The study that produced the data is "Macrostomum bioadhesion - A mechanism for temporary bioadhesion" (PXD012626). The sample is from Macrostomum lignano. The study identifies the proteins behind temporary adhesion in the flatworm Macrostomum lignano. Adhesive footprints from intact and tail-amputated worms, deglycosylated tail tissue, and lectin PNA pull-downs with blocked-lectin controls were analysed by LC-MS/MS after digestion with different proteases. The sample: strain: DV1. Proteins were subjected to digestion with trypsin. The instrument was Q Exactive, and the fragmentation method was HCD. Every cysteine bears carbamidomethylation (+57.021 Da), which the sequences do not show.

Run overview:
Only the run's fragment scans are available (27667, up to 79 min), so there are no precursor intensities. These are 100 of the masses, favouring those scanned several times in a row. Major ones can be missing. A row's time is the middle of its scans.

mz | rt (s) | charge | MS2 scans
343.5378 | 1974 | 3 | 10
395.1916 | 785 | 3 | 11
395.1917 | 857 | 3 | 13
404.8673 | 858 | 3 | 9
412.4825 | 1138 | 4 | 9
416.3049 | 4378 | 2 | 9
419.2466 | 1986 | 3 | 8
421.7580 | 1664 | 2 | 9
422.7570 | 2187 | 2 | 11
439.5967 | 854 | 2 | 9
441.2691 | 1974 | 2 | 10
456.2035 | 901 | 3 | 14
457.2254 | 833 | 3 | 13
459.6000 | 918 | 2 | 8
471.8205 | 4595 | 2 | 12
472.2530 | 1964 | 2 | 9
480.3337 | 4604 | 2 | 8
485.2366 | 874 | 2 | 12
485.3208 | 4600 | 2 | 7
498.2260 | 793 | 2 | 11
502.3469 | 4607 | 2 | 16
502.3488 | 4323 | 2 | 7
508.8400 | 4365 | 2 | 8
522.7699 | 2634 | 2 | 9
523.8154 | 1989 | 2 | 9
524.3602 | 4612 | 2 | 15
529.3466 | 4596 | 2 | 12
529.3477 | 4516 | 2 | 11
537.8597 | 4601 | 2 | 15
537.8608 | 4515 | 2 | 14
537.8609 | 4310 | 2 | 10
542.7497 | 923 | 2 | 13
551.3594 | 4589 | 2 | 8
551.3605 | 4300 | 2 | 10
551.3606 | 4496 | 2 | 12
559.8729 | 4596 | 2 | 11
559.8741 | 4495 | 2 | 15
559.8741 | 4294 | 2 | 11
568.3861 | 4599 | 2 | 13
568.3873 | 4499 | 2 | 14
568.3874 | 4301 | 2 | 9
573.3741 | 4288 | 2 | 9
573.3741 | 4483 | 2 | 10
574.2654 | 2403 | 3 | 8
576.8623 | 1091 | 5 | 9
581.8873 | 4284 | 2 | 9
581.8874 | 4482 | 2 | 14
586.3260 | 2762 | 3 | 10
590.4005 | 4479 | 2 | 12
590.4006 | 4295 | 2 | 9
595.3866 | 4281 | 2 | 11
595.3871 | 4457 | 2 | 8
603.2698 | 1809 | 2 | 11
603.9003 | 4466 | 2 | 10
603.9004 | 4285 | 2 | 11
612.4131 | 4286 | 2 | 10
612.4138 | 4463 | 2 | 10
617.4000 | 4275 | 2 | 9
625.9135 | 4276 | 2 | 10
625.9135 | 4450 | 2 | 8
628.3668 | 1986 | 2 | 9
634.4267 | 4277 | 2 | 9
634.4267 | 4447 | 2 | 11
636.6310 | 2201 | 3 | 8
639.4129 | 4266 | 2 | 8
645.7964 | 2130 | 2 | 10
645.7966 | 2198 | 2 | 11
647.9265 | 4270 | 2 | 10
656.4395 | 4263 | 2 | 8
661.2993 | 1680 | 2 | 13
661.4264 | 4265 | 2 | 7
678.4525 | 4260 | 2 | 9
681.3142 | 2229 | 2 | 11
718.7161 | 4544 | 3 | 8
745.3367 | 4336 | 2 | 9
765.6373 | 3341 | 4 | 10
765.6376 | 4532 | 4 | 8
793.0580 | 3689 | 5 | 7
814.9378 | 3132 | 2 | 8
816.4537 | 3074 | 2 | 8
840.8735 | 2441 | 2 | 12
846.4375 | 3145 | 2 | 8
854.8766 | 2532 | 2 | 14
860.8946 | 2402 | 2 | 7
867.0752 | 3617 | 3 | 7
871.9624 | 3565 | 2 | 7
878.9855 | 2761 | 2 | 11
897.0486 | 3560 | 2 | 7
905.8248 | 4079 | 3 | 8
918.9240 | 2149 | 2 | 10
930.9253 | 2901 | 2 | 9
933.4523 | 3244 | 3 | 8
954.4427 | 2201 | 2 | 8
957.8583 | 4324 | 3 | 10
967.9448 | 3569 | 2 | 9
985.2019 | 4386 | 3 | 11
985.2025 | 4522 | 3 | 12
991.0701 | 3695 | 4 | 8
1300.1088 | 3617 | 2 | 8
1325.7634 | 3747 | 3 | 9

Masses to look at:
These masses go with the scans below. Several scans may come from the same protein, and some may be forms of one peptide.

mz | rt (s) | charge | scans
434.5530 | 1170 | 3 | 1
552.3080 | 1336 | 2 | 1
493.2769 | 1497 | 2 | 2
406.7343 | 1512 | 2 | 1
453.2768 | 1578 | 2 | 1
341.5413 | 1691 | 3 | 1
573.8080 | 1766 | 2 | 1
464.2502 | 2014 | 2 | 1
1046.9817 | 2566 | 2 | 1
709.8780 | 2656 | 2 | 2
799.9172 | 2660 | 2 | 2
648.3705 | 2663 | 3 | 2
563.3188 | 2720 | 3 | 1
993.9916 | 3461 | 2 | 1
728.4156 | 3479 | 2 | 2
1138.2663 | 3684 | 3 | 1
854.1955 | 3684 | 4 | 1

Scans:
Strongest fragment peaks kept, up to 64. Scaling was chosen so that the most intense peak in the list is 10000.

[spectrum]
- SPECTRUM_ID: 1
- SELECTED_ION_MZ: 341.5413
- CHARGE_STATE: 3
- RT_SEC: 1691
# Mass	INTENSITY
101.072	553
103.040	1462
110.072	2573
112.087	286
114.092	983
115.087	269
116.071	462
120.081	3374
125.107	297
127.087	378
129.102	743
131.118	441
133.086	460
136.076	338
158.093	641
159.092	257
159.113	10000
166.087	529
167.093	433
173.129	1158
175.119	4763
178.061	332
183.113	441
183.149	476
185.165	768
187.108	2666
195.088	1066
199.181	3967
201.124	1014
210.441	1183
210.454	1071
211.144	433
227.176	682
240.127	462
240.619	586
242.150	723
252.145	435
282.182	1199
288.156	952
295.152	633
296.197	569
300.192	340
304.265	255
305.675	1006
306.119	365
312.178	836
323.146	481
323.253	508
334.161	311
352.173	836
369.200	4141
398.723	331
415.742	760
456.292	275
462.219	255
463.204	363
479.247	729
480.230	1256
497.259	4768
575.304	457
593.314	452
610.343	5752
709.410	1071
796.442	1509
Marked peaks: 175.119 is y1; 312.178 is y2; 369.200 is y3; 497.259 is y4; 610.343 is y5; 305.675 is y5^2; 709.410 is y6; 796.442 is y7; 398.723 is y7^2; 227.176 is b2; 158.093 is y1-17; 295.152 is y2-17; 352.173 is y3-17; 479.247 is y4-18; 480.230 is y4-17; 240.619 is y4-17^2; 593.314 is y5-17; 296.197 is b3-18; 199.181 is a2; 159.113 is int. SV-28; 167.093 is int. GH-28; 173.129 is int. LS-28; 183.113 is int. LS-18; 187.108 is int. SV; 195.088 is int. GH; 201.124 is int. LS; 242.150 is int. LQ; 282.182 is int. LSV-18; 300.192 is int. LSV; 323.146 is int. QGH; 101.072 is imm. Q; 110.072 is imm. H; 112.087 is imm. R-17
Top hit: ILSVLQGHR 0.99
Protein: Alanine--tRNA ligase (A0A1I8HDX4)

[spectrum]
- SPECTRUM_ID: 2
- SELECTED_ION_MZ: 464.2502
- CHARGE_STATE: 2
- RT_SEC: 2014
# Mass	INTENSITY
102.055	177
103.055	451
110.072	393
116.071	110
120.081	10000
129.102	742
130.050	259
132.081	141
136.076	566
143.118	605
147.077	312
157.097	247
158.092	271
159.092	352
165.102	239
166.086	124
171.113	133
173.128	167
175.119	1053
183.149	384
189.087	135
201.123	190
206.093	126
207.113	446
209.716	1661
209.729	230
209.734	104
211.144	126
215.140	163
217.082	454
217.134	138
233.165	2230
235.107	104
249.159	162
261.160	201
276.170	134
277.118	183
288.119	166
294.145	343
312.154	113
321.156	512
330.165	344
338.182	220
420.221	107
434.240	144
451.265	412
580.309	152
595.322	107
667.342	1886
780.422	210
Marked peaks: 175.119 is y1; 338.182 is y2; 451.265 is y3; 580.309 is y4; 667.342 is y5; 780.422 is y6; 261.160 is b2; 158.092 is y1-17; 321.156 is y2-17; 434.240 is y3-17; 233.165 is a2; 173.128 is int. IS-28; 189.087 is int. SE-28; 201.123 is int. IS; 217.082 is int. SE; 312.154 is int. ISE-18; 330.165 is int. ISE; 102.055 is imm. E; 120.081 is imm. F; 136.076 is imm. Y
Top hit: FISELYR 0.99
Protein: Ribosomal protein L15 (BOX15_Mlig027482g1, A0A267ELK9)

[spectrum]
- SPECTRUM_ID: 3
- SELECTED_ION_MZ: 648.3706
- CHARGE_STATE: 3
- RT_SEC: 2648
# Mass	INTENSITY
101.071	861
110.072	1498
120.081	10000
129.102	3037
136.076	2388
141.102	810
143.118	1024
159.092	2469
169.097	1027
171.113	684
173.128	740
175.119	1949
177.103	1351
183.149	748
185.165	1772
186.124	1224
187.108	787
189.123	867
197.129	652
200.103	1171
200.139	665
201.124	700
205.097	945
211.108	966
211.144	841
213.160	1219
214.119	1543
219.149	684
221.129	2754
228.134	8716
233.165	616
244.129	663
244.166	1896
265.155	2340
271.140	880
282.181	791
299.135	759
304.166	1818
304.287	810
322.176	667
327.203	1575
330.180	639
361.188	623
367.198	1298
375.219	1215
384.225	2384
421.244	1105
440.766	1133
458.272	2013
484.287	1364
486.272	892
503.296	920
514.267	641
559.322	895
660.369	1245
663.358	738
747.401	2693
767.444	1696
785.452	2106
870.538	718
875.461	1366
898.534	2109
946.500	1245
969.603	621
Marked peaks: 175.119 is y1; 458.272 is y4; 559.322 is y5; 660.369 is y6; 747.401 is y7; 875.461 is y8; 946.500 is y9; 484.287 is b4; 785.452 is b7; 898.534 is b8; 221.129 is y4-17^2; 322.176 is y6-17^2; 767.444 is b7-18; 384.225 is b7-18^2; 440.766 is b8-18^2; 870.538 is a8; 101.071 is imm. Q
Top hit: RIVDLSTLVAQSTTPSVR 0.99
Protein: Alanine--tRNA ligase (A0A1I8HDX4)

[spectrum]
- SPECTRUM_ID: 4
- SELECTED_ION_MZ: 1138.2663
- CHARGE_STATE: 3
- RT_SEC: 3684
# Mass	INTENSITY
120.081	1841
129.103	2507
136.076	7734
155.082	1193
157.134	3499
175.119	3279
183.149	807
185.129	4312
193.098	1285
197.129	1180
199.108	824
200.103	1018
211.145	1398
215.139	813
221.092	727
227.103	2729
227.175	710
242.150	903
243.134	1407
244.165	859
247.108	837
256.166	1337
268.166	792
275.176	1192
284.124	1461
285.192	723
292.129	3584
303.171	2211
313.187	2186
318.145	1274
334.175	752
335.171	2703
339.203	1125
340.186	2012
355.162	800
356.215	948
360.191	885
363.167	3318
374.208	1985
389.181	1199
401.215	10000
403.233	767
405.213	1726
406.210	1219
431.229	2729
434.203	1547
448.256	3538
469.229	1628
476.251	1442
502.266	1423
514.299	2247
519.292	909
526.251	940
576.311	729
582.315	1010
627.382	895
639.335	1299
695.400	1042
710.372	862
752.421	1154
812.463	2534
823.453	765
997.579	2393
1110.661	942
Marked peaks: 175.119 is y1; 401.215 is y3; 514.299 is y4; 627.382 is y5; 812.463 is y7; 997.579 is y9; 1110.661 is y10; 185.129 is b2; 256.166 is b3; 313.187 is b4; 476.251 is b5; 157.134 is a2; 285.192 is a4; 448.256 is a5; 200.103 is int. AAG; 284.124 is int. GPE; 292.129 is int. AGY; 340.186 is int. PEL; 355.162 is int. AGPE; 363.167 is int. AAGY; 389.181 is int. YAGP; 469.229 is int. PELE; 582.315 is int. PELEL; 695.400 is int. PELELL; 120.081 is imm. F; 136.076 is imm. Y
Top hit: LAAGYAGPELELLIDQGEADEFLGKGQLLPER 0.90
Protein: S-formylglutathione hydrolase (A0A1I8IH75)

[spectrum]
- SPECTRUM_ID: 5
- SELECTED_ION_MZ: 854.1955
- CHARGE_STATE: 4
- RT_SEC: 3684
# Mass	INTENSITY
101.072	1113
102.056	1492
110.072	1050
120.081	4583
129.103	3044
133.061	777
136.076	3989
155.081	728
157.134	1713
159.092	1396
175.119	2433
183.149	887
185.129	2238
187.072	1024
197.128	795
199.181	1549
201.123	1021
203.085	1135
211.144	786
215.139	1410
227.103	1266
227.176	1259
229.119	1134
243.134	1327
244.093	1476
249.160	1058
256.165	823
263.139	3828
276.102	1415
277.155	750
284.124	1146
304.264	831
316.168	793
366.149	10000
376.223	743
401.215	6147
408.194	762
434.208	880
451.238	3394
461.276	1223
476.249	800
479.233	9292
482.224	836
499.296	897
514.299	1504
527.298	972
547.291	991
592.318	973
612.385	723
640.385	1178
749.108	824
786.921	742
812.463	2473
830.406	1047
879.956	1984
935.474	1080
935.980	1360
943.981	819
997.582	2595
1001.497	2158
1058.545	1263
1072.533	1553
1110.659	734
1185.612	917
Marked peaks: 175.119 is y1; 401.215 is y3; 514.299 is y4; 812.463 is y7; 997.582 is y9; 499.296 is y9^2; 1110.659 is y10; 786.921 is y14^2; 879.956 is y16^2; 943.981 is y17^2; 1001.497 is y18^2; 185.129 is b2; 256.165 is b3; 476.249 is b5; 547.291 is b6; 830.406 is b9; 1072.533 is b11; 1185.612 is b12; 935.474 is y17-17^2; 157.134 is a2; 284.124 is int. GPE; 101.072 is imm. Q; 102.056 is imm. E; 120.081 is imm. F; 136.076 is imm. Y; 935.980 is y17-17^2 M+1
Top hit: LAAGYAGPELELLIDQGEADEFLGKGQLLPER picked at isotope +1 0.99
Protein: S-formylglutathione hydrolase (A0A1I8IH75)

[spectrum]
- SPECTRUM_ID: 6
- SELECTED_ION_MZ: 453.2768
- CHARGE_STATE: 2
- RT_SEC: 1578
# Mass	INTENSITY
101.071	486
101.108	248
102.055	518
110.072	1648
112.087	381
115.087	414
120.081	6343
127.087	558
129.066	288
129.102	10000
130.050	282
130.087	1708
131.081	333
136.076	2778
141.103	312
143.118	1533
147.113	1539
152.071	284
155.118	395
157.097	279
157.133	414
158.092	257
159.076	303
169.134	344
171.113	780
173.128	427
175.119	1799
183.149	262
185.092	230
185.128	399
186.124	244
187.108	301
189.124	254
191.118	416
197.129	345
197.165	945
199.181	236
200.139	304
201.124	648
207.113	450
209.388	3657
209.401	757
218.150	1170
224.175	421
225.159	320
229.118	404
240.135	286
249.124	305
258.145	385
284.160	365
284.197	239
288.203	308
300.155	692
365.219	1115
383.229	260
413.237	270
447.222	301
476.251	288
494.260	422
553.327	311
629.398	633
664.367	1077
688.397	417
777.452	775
Marked peaks: 147.113 is y1; 218.150 is y2; 365.219 is y3; 494.260 is y4; 664.367 is y6; 777.452 is y7; 688.397 is b6; 129.102 is y1-18; 130.087 is y1-17; 200.139 is y2-18; 201.124 is y2-17; 476.251 is y4-18; 224.175 is b2-18; 225.159 is b2-17; 101.108 is a1; 284.197 is int. LAV; 300.155 is int. AVE; 413.237 is int. LAVE; 447.222 is int. AVEF; 102.055 is imm. E; 120.081 is imm. F
Top hit: KLAVEFAK 0.99
Protein: Alanine--tRNA ligase (A0A1I8HDX4)

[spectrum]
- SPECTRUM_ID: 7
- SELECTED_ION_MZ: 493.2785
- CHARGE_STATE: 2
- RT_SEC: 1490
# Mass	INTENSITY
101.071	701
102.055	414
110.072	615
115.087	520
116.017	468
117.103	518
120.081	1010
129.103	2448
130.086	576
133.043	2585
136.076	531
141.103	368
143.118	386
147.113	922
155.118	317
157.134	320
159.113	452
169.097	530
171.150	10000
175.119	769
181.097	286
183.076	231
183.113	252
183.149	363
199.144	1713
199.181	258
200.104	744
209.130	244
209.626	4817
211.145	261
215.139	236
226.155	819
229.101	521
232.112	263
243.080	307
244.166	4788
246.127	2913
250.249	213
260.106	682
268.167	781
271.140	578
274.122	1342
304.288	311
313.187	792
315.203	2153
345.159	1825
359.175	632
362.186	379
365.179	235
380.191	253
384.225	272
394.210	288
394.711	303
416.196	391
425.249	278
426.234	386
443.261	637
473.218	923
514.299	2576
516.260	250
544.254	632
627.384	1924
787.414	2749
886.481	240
Marked peaks: 147.113 is y1; 244.166 is y2; 315.203 is y3; 443.261 is y4; 514.299 is y5; 627.384 is y6; 787.414 is y7; 394.210 is y7^2; 886.481 is y8; 199.144 is b2; 359.175 is b3; 129.103 is y1-18; 130.086 is y1-17; 226.155 is y2-18; 425.249 is y4-18; 426.234 is y4-17; 171.150 is a2; 141.103 is int. AP-28; 169.097 is int. AP; 200.104 is int. AQ; 232.112 is int. VC-28; 246.127 is int. CL-28; 260.106 is int. VC; 271.140 is int. AQA; 274.122 is int. CL; 313.187 is int. LAQ; 345.159 is int. CLA; 384.225 is int. LAQA; 473.218 is int. CLAQ; 101.071 is imm. Q; 133.043 is imm. C(cam)
Top hit: VVCLAQAPK 0.99
Protein: Alanine--tRNA ligase (A0A1I8HDX4)

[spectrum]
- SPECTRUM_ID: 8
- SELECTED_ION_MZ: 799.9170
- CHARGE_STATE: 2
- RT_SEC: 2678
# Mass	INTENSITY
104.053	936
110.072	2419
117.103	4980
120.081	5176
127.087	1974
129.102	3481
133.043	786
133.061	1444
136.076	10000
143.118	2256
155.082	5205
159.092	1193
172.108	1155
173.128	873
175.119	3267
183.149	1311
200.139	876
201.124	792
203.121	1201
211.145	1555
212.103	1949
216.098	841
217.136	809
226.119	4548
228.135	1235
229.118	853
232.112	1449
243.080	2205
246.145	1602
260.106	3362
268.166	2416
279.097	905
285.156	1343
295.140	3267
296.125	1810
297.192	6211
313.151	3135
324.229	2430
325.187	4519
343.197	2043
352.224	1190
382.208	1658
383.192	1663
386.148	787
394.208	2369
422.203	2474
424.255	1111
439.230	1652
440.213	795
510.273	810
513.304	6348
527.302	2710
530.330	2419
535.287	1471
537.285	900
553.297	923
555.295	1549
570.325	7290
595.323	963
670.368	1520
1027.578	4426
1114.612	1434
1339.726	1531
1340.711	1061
Marked peaks: 175.119 is y1; 530.330 is y4; 1027.578 is y9; 1114.612 is y10; 1339.726 is y13; 670.368 is y13^2; 260.106 is b2; 513.304 is y4-17; 232.112 is a2; 133.043 is imm. C(cam)
Top hit: VCPGASPTALDLLER 0.90
Protein: mitogen-activated protein kinase (BOX15_Mlig000451g4, A0A267FQ09)

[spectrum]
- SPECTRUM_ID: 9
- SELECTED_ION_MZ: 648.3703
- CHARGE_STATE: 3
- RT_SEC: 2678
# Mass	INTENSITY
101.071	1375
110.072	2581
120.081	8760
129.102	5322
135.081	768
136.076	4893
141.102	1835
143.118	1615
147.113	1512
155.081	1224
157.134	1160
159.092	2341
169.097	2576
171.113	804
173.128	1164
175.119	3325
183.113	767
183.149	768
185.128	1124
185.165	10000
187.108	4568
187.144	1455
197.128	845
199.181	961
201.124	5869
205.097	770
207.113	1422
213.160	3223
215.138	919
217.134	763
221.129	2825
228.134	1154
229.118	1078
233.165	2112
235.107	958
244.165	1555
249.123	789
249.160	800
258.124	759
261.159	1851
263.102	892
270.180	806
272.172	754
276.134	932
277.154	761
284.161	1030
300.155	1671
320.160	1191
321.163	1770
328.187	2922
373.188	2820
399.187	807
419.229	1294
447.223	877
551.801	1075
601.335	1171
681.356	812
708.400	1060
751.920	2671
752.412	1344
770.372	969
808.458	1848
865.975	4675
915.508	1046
Marked peaks: 175.119 is y1; 551.801 is y10^2; 601.335 is y11^2; 708.400 is y13^2; 751.920 is y14^2; 808.458 is y15^2; 865.975 is y16^2; 915.508 is y17^2; 213.160 is b2; 328.187 is b3; 185.165 is a2; 284.161 is int. PSV; 300.155 is int. TTP; 101.071 is imm. Q
Top hit: IVDLSTLVAQSTTPSVRR 0.90
Protein: Alanine--tRNA ligase (A0A1I8HDX4)

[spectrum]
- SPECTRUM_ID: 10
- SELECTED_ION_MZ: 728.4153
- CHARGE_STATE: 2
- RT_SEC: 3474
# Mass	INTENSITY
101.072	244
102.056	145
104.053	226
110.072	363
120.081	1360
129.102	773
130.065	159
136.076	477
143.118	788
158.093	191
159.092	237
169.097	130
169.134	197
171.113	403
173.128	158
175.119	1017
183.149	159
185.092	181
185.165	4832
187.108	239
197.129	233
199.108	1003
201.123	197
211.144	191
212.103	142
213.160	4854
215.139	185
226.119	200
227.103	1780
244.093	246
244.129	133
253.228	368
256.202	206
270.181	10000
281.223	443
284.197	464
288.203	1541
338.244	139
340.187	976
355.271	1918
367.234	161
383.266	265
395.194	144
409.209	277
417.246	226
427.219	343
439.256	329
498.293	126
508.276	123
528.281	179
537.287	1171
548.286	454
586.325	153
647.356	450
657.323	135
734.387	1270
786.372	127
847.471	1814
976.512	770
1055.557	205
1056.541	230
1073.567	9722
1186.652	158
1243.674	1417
Marked peaks: 175.119 is y1; 288.203 is y2; 417.246 is y3; 548.286 is y4; 647.356 is y5; 734.387 is y6; 847.471 is y7; 976.512 is y8; 1073.567 is y9; 537.287 is y9^2; 1186.652 is y10; 1243.674 is y11; 213.160 is b2; 270.181 is b3; 383.266 is b4; 158.093 is y1-17; 1055.557 is y9-18; 1056.541 is y9-17; 528.281 is y9-18^2; 185.165 is a2; 355.271 is a4; 143.118 is int. LG-28; 169.097 is int. SV-18; 171.113 is int. LG; 173.128 is int. LS-28; 183.149 is int. LP-28; 187.108 is int. SV; 199.108 is int. PE-28; 201.123 is int. LS; 211.144 is int. LP; 227.103 is int. PE; 284.197 is int. LGL; 340.187 is int. LPE; 427.219 is int. PELS; 102.056 is imm. E; 104.053 is imm. M
Top hit: VLGLPELSVMELR 0.99
Protein: SAP domain-containing protein (BOX15_Mlig015350g2, A0A267ET08)

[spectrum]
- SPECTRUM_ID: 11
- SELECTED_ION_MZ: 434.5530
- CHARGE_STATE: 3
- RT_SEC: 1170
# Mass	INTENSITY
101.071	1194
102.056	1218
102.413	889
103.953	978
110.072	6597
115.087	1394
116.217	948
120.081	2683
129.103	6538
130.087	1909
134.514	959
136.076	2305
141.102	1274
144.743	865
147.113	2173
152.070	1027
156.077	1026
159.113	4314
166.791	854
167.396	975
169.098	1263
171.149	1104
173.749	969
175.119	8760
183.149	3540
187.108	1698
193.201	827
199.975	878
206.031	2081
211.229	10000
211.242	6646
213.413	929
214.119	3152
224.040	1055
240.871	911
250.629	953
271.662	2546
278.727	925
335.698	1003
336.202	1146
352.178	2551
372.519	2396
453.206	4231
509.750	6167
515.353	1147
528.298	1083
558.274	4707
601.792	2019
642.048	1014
Marked peaks: 175.119 is y1; 352.178 is y5^2; 453.206 is y7^2; 509.750 is y8^2; 558.274 is y9^2; 372.519 is y9^3; 601.792 is y10^2; 187.108 is b2; 169.098 is b2-18; 159.113 is a2; 101.071 is imm. Q; 102.056 is imm. E
Top hit: VSPLSDREQDR 0.99
Protein: SAP domain-containing protein (BOX15_Mlig015350g2, A0A267ET08)

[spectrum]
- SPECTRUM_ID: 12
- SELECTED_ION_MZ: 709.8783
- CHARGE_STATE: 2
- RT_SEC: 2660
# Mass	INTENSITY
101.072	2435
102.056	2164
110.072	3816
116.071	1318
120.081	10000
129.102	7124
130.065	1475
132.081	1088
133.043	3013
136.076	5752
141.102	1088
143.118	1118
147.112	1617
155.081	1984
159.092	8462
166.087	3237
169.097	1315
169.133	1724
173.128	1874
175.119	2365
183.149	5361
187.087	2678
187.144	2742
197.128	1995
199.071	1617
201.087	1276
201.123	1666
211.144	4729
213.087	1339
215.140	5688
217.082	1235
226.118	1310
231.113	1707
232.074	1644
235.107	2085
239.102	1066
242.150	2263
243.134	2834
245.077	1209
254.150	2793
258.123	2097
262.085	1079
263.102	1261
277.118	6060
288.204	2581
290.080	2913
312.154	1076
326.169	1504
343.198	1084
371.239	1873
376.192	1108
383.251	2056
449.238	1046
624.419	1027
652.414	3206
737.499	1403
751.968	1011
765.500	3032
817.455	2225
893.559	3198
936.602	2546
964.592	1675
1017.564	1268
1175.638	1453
Marked peaks: 166.087 is y1; 215.140 is b2; 371.239 is b3; 652.414 is b6; 765.500 is b7; 383.251 is b7^2; 893.559 is b8; 964.592 is b9; 277.118 is y2-18; 197.128 is b2-18; 187.144 is a2; 624.419 is a6; 737.499 is a7; 936.602 is a9; 101.072 is imm. Q; 102.056 is imm. E; 120.081 is imm. F; 133.043 is imm. C(cam)
Top hit: TIRPALLQACEF 0.99
Protein: SAP domain-containing protein (BOX15_Mlig015350g2, A0A267ET08)

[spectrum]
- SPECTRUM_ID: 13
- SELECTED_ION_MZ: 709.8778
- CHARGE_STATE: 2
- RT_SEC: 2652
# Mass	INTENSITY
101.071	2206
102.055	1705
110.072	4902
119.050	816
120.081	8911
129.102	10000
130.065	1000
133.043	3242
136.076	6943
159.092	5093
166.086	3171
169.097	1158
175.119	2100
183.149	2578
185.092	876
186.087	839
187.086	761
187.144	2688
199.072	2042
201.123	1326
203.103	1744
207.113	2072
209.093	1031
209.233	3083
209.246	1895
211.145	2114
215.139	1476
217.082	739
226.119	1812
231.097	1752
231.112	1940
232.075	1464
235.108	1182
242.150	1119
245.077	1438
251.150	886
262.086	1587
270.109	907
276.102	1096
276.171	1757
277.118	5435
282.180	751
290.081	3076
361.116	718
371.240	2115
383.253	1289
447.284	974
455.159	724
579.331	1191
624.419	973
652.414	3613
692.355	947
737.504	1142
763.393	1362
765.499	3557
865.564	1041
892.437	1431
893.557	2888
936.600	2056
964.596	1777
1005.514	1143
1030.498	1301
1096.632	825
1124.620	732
Same precursor as scan 12 and at about the same time. Shared peaks include scan 12's b2, b3, b6, b7, b7^2, b8, b9 and y1.
Marked peaks: 166.086 is y1; 455.159 is y3; 215.139 is b2; 371.240 is b3; 652.414 is b6; 765.499 is b7; 383.253 is b7^2; 893.557 is b8; 447.284 is b8^2; 964.596 is b9; 1124.620 is b10; 277.118 is y2-18; 1030.498 is y9-18; 187.144 is a2; 624.419 is a6; 737.504 is a7; 865.564 is a8; 936.600 is a9; 1096.632 is a10; 282.180 is int. PAL; 361.116 is int. ACE; 101.071 is imm. Q; 102.055 is imm. E; 120.081 is imm. F; 133.043 is imm. C(cam)
Top hit: TIRPALLQACEF 0.99
Protein: SAP domain-containing protein (BOX15_Mlig015350g2, A0A267ET08)

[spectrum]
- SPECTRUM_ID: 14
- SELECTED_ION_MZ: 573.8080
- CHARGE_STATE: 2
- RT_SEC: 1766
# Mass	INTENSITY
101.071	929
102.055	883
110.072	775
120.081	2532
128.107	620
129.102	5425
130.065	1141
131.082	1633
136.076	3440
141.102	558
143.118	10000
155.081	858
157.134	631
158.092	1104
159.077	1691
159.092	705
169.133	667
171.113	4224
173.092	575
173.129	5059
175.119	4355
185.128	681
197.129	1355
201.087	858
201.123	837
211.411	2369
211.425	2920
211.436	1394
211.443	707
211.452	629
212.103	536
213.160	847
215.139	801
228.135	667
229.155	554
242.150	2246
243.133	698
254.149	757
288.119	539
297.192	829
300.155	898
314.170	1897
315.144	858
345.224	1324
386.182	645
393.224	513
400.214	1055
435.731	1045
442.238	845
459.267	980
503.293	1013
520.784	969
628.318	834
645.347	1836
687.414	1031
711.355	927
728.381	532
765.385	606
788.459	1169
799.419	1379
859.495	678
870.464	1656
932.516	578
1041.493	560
Marked peaks: 175.119 is y1; 503.293 is y5; 687.414 is y7; 788.459 is y8; 859.495 is y9; 159.077 is b2; 288.119 is b3; 158.092 is y1-17; 131.082 is a2; 102.055 is imm. E
Top hit: SAEATLAAVSAR 0.90
Protein: SAP domain-containing protein (BOX15_Mlig015350g2, A0A267ET08)

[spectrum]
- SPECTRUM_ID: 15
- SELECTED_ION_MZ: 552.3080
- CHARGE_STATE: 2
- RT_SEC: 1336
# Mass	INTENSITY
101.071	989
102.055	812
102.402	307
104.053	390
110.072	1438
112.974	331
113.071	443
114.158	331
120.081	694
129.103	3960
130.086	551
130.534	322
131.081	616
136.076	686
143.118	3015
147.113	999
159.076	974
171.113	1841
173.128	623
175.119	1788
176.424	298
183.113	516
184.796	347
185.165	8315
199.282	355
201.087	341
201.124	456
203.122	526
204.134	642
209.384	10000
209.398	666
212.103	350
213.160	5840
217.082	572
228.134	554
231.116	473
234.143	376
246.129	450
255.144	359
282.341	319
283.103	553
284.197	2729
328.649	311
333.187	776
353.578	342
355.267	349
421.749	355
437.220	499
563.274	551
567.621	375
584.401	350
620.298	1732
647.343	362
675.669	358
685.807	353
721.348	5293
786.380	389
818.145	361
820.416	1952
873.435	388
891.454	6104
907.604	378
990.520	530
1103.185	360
Marked peaks: 175.119 is y1; 333.187 is y3; 563.274 is y5; 620.298 is y6; 721.348 is y7; 820.416 is y8; 891.454 is y9; 990.520 is y10; 213.160 is b2; 284.197 is b3; 873.435 is y9-18; 437.220 is y9-18^2; 185.165 is a2; 131.081 is int. TG-28; 143.118 is int. VA-28; 159.076 is int. TG; 171.113 is int. VA; 173.128 is int. VT-28; 183.113 is int. VT-18; 201.087 is int. EA; 201.124 is int. VT; 102.055 is imm. E
Top hit: IVAVTGTEASR 0.99
Protein: Alanine--tRNA ligase (A0A1I8HDX4)

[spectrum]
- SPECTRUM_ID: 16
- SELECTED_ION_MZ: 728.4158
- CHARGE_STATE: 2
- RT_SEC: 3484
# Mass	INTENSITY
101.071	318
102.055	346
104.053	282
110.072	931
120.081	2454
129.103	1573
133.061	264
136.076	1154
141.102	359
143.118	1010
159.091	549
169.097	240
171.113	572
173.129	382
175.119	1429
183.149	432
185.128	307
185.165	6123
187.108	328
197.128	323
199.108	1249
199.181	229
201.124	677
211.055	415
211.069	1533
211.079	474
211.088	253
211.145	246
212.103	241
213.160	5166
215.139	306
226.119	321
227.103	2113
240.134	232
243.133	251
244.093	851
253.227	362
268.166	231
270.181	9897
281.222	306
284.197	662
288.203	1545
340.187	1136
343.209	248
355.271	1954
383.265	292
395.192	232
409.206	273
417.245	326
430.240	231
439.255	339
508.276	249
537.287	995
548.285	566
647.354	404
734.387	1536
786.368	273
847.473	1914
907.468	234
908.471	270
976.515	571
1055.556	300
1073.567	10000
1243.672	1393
The same precursor as scan 10 and at about the same time. Recurring here: that scan's y4, y5, y6, y7, y8, y9, y9^2 and y11.
Marked peaks: 175.119 is y1; 288.203 is y2; 417.245 is y3; 548.285 is y4; 647.354 is y5; 734.387 is y6; 847.473 is y7; 976.515 is y8; 1073.567 is y9; 537.287 is y9^2; 1243.672 is y11; 213.160 is b2; 270.181 is b3; 383.265 is b4; 1055.556 is y9-18; 185.165 is a2; 355.271 is a4; 143.118 is int. LG-28; 169.097 is int. SV-18; 171.113 is int. LG; 173.129 is int. LS-28; 183.149 is int. LP-28; 187.108 is int. SV; 199.108 is int. PE-28; 201.124 is int. LS; 211.145 is int. LP; 215.139 is int. EL-28; 227.103 is int. PE; 243.133 is int. EL; 268.166 is int. GLP; 284.197 is int. LGL; 340.187 is int. LPE; 102.055 is imm. E; 104.053 is imm. M
Top hit: VLGLPELSVMELR 0.99
Protein: SAP domain-containing protein (BOX15_Mlig015350g2, A0A267ET08)

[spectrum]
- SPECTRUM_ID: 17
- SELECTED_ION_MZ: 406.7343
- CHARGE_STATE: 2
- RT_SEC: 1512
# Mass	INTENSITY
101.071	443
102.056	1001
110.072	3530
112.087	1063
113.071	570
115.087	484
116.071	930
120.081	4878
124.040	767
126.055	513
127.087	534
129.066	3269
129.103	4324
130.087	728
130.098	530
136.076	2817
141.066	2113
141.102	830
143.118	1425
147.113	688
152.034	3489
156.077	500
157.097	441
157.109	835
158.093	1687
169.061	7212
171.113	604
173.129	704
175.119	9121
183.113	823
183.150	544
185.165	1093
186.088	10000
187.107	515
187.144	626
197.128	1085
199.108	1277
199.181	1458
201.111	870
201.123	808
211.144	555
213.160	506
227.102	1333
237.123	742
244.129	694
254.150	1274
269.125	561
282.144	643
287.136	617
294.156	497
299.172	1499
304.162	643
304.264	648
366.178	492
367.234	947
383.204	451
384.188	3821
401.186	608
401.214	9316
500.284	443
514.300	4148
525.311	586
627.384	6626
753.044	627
Compared with scan 4, the neutral mass is about 2600.32 Da lighter. The peaks in common include that scan's y1, y3, y4 and y5.
Marked peaks: 175.119 is y1; 304.162 is y2; 401.214 is y3; 514.300 is y4; 627.384 is y5; 186.088 is b2; 299.172 is b3; 157.109 is y1-18; 287.136 is y2-17; 383.204 is y3-18; 384.188 is y3-17; 169.061 is b2-17; 282.144 is b3-17; 158.093 is a2; 183.150 is int. LP-28; 199.108 is int. PE-28; 211.144 is int. LP; 227.102 is int. PE; 101.071 is imm. Q; 102.056 is imm. E; 112.087 is imm. R-17
Top hit: GQLLPER 0.90
Protein: S-formylglutathione hydrolase (A0A1I8IH75)

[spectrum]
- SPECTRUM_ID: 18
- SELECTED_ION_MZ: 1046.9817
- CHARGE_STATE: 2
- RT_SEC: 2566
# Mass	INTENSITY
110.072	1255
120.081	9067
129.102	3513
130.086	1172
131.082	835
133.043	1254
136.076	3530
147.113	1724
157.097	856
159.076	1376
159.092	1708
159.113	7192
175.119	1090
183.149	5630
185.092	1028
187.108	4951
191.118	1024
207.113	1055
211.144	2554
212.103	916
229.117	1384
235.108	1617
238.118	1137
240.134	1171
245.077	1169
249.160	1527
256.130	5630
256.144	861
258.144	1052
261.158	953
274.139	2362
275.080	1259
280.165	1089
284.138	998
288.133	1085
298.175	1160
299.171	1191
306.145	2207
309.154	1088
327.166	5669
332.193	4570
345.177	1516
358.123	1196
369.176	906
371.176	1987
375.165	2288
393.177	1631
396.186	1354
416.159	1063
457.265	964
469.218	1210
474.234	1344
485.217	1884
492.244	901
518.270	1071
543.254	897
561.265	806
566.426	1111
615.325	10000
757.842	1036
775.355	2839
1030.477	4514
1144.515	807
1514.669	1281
Marked peaks: 147.113 is y1; 332.193 is y3; 518.270 is y4; 615.325 is y5; 775.355 is y6; 1030.477 is y9; 1144.515 is y10; 757.842 is y13^2; 187.108 is b2; 274.139 is b3; 345.177 is b4; 492.244 is b5; 129.102 is y1-18; 130.086 is y1-17; 258.144 is y2-17; 256.130 is b3-18; 327.166 is b4-18; 474.234 is b5-18; 561.265 is b6-18; 159.113 is a2; 131.082 is int. SA-28; 157.097 is int. SP-28; 159.076 is int. SA; 183.149 is int. PI-28; 185.092 is int. SP; 207.113 is int. FS-28; 211.144 is int. PI; 212.103 is int. NP; 235.108 is int. FS; 256.144 is int. PW-28; 275.080 is int. CN; 280.165 is int. SPI-18; 284.138 is int. PW; 288.133 is int. SAF-18; 298.175 is int. SPI; 306.145 is int. SAF; 371.176 is int. PIC; 393.177 is int. SAFS; 416.159 is int. PSAC; 469.218 is int. PWGQ; 485.217 is int. PICN; 120.081 is imm. F; 133.043 is imm. C(cam); 159.092 is imm. W
Top hit: SVSAFSPICNPSACPWGQK 0.99
Protein: S-formylglutathione hydrolase (A0A1I8IH75)

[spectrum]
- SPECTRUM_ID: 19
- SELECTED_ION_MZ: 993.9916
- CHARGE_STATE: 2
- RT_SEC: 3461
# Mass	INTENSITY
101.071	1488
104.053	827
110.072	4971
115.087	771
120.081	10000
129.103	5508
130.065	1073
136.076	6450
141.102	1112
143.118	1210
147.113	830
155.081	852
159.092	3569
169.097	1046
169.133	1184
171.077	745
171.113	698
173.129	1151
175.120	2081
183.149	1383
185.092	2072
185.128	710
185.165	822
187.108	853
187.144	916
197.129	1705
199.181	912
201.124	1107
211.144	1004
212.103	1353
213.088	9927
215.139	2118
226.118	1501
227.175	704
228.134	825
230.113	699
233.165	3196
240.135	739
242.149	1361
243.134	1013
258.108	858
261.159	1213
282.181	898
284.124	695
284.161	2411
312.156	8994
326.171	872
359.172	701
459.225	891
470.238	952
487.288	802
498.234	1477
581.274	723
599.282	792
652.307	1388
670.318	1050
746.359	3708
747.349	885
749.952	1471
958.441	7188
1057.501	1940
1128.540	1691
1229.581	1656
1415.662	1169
Marked peaks: 175.120 is y1; 746.359 is y6; 958.441 is y8; 1057.501 is y9; 1128.540 is y10; 1229.581 is y11; 1415.662 is y12; 261.159 is b2; 233.165 is a2; 284.124 is int. PDA; 312.156 is int. PDV; 326.171 is int. LPD; 359.172 is int. WTA; 498.234 is int. PDVW; 599.282 is int. PDVWT; 670.318 is int. PDVWTA; 101.071 is imm. Q; 120.081 is imm. F; 159.092 is imm. W
Top hit: FLPDVWTAVPDAEQWGR 0.99
Protein: SAP domain-containing protein (BOX15_Mlig015350g2, A0A267ET08)

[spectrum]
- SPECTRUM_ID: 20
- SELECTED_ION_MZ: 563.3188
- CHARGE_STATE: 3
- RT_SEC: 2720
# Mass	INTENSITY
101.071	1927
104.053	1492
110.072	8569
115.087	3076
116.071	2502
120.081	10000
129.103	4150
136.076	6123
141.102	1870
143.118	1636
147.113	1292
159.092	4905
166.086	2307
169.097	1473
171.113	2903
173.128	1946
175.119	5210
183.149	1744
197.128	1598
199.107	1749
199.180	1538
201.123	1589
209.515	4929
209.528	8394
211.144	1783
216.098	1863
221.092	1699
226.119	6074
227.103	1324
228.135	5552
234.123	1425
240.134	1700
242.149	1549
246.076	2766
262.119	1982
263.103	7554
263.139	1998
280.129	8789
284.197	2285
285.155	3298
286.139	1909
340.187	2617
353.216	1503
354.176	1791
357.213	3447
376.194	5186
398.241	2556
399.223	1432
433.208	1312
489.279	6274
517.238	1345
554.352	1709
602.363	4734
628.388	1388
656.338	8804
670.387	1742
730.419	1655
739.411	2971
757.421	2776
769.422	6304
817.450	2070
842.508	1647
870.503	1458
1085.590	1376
Marked peaks: 175.119 is y1; 376.194 is y3; 489.279 is y4; 602.363 is y5; 730.419 is y6; 817.450 is y7; 670.387 is b6; 757.421 is b7; 870.503 is b8; 1085.590 is b10; 739.411 is b7-18; 842.508 is a8; 101.071 is imm. Q
Top hit: LRLESASLSQLLSNR picked at isotope +1 0.90
Protein: SAP domain-containing protein (BOX15_Mlig015350g2, A0A267ET08)

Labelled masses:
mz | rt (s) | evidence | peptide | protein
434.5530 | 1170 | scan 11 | VSPLSDREQDR | SAP domain-containing protein (A0A267ET08)
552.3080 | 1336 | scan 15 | IVAVTGTEASR | Alanine--tRNA ligase (A0A1I8HDX4)
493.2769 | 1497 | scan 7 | VVCLAQAPK | Alanine--tRNA ligase (A0A1I8HDX4)
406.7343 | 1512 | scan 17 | GQLLPER | S-formylglutathione hydrolase (A0A1I8IH75)
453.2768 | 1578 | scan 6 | KLAVEFAK | Alanine--tRNA ligase (A0A1I8HDX4)
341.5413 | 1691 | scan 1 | ILSVLQGHR | Alanine--tRNA ligase (A0A1I8HDX4)
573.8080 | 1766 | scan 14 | SAEATLAAVSAR | SAP domain-containing protein (A0A267ET08)
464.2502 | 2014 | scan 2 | FISELYR | Ribosomal protein L15 (A0A267ELK9)
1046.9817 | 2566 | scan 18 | SVSAFSPICNPSACPWGQK | S-formylglutathione hydrolase (A0A1I8IH75)
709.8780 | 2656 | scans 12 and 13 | TIRPALLQACEF | SAP domain-containing protein (A0A267ET08)
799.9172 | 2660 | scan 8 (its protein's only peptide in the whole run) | VCPGASPTALDLLER | mitogen-activated protein kinase (A0A267FQ09) (rests on one peptide)
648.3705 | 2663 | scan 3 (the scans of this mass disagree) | RIVDLSTLVAQSTTPSVR | Alanine--tRNA ligase (A0A1I8HDX4)
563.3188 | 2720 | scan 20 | LRLESASLSQLLSNR picked at isotope +1 | SAP domain-containing protein (A0A267ET08)
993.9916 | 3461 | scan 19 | FLPDVWTAVPDAEQWGR | SAP domain-containing protein (A0A267ET08)
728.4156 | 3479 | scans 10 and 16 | VLGLPELSVMELR | SAP domain-containing protein (A0A267ET08)
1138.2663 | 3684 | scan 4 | LAAGYAGPELELLIDQGEADEFLGKGQLLPER | S-formylglutathione hydrolase (A0A1I8IH75)
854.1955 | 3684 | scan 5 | LAAGYAGPELELLIDQGEADEFLGKGQLLPER picked at isotope +1 | S-formylglutathione hydrolase (A0A1I8IH75)

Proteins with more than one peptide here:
- Scans 1, 3, 6, 7, 9 and 15: 6 peptides of Alanine--tRNA ligase (A0A1I8HDX4). These scans cover residues 248-256, 757-767, 801-819, 912-920 and 966-973 of its 977 residues.
- Scans 4, 5, 17 and 18: 3 peptides of S-formylglutathione hydrolase (A0A1I8IH75). These scans cover residues 1505-1523 and 1545-1576 of its 1621 residues.
- Scans 10, 11, 12, 13, 14, 16, 19 and 20: 6 peptides of SAP domain-containing protein (BOX15_Mlig015350g2, A0A267ET08). These scans cover residues 109-121, 332-348, 504-514, 540-554, 641-652 and 763-774 of its 921 residues.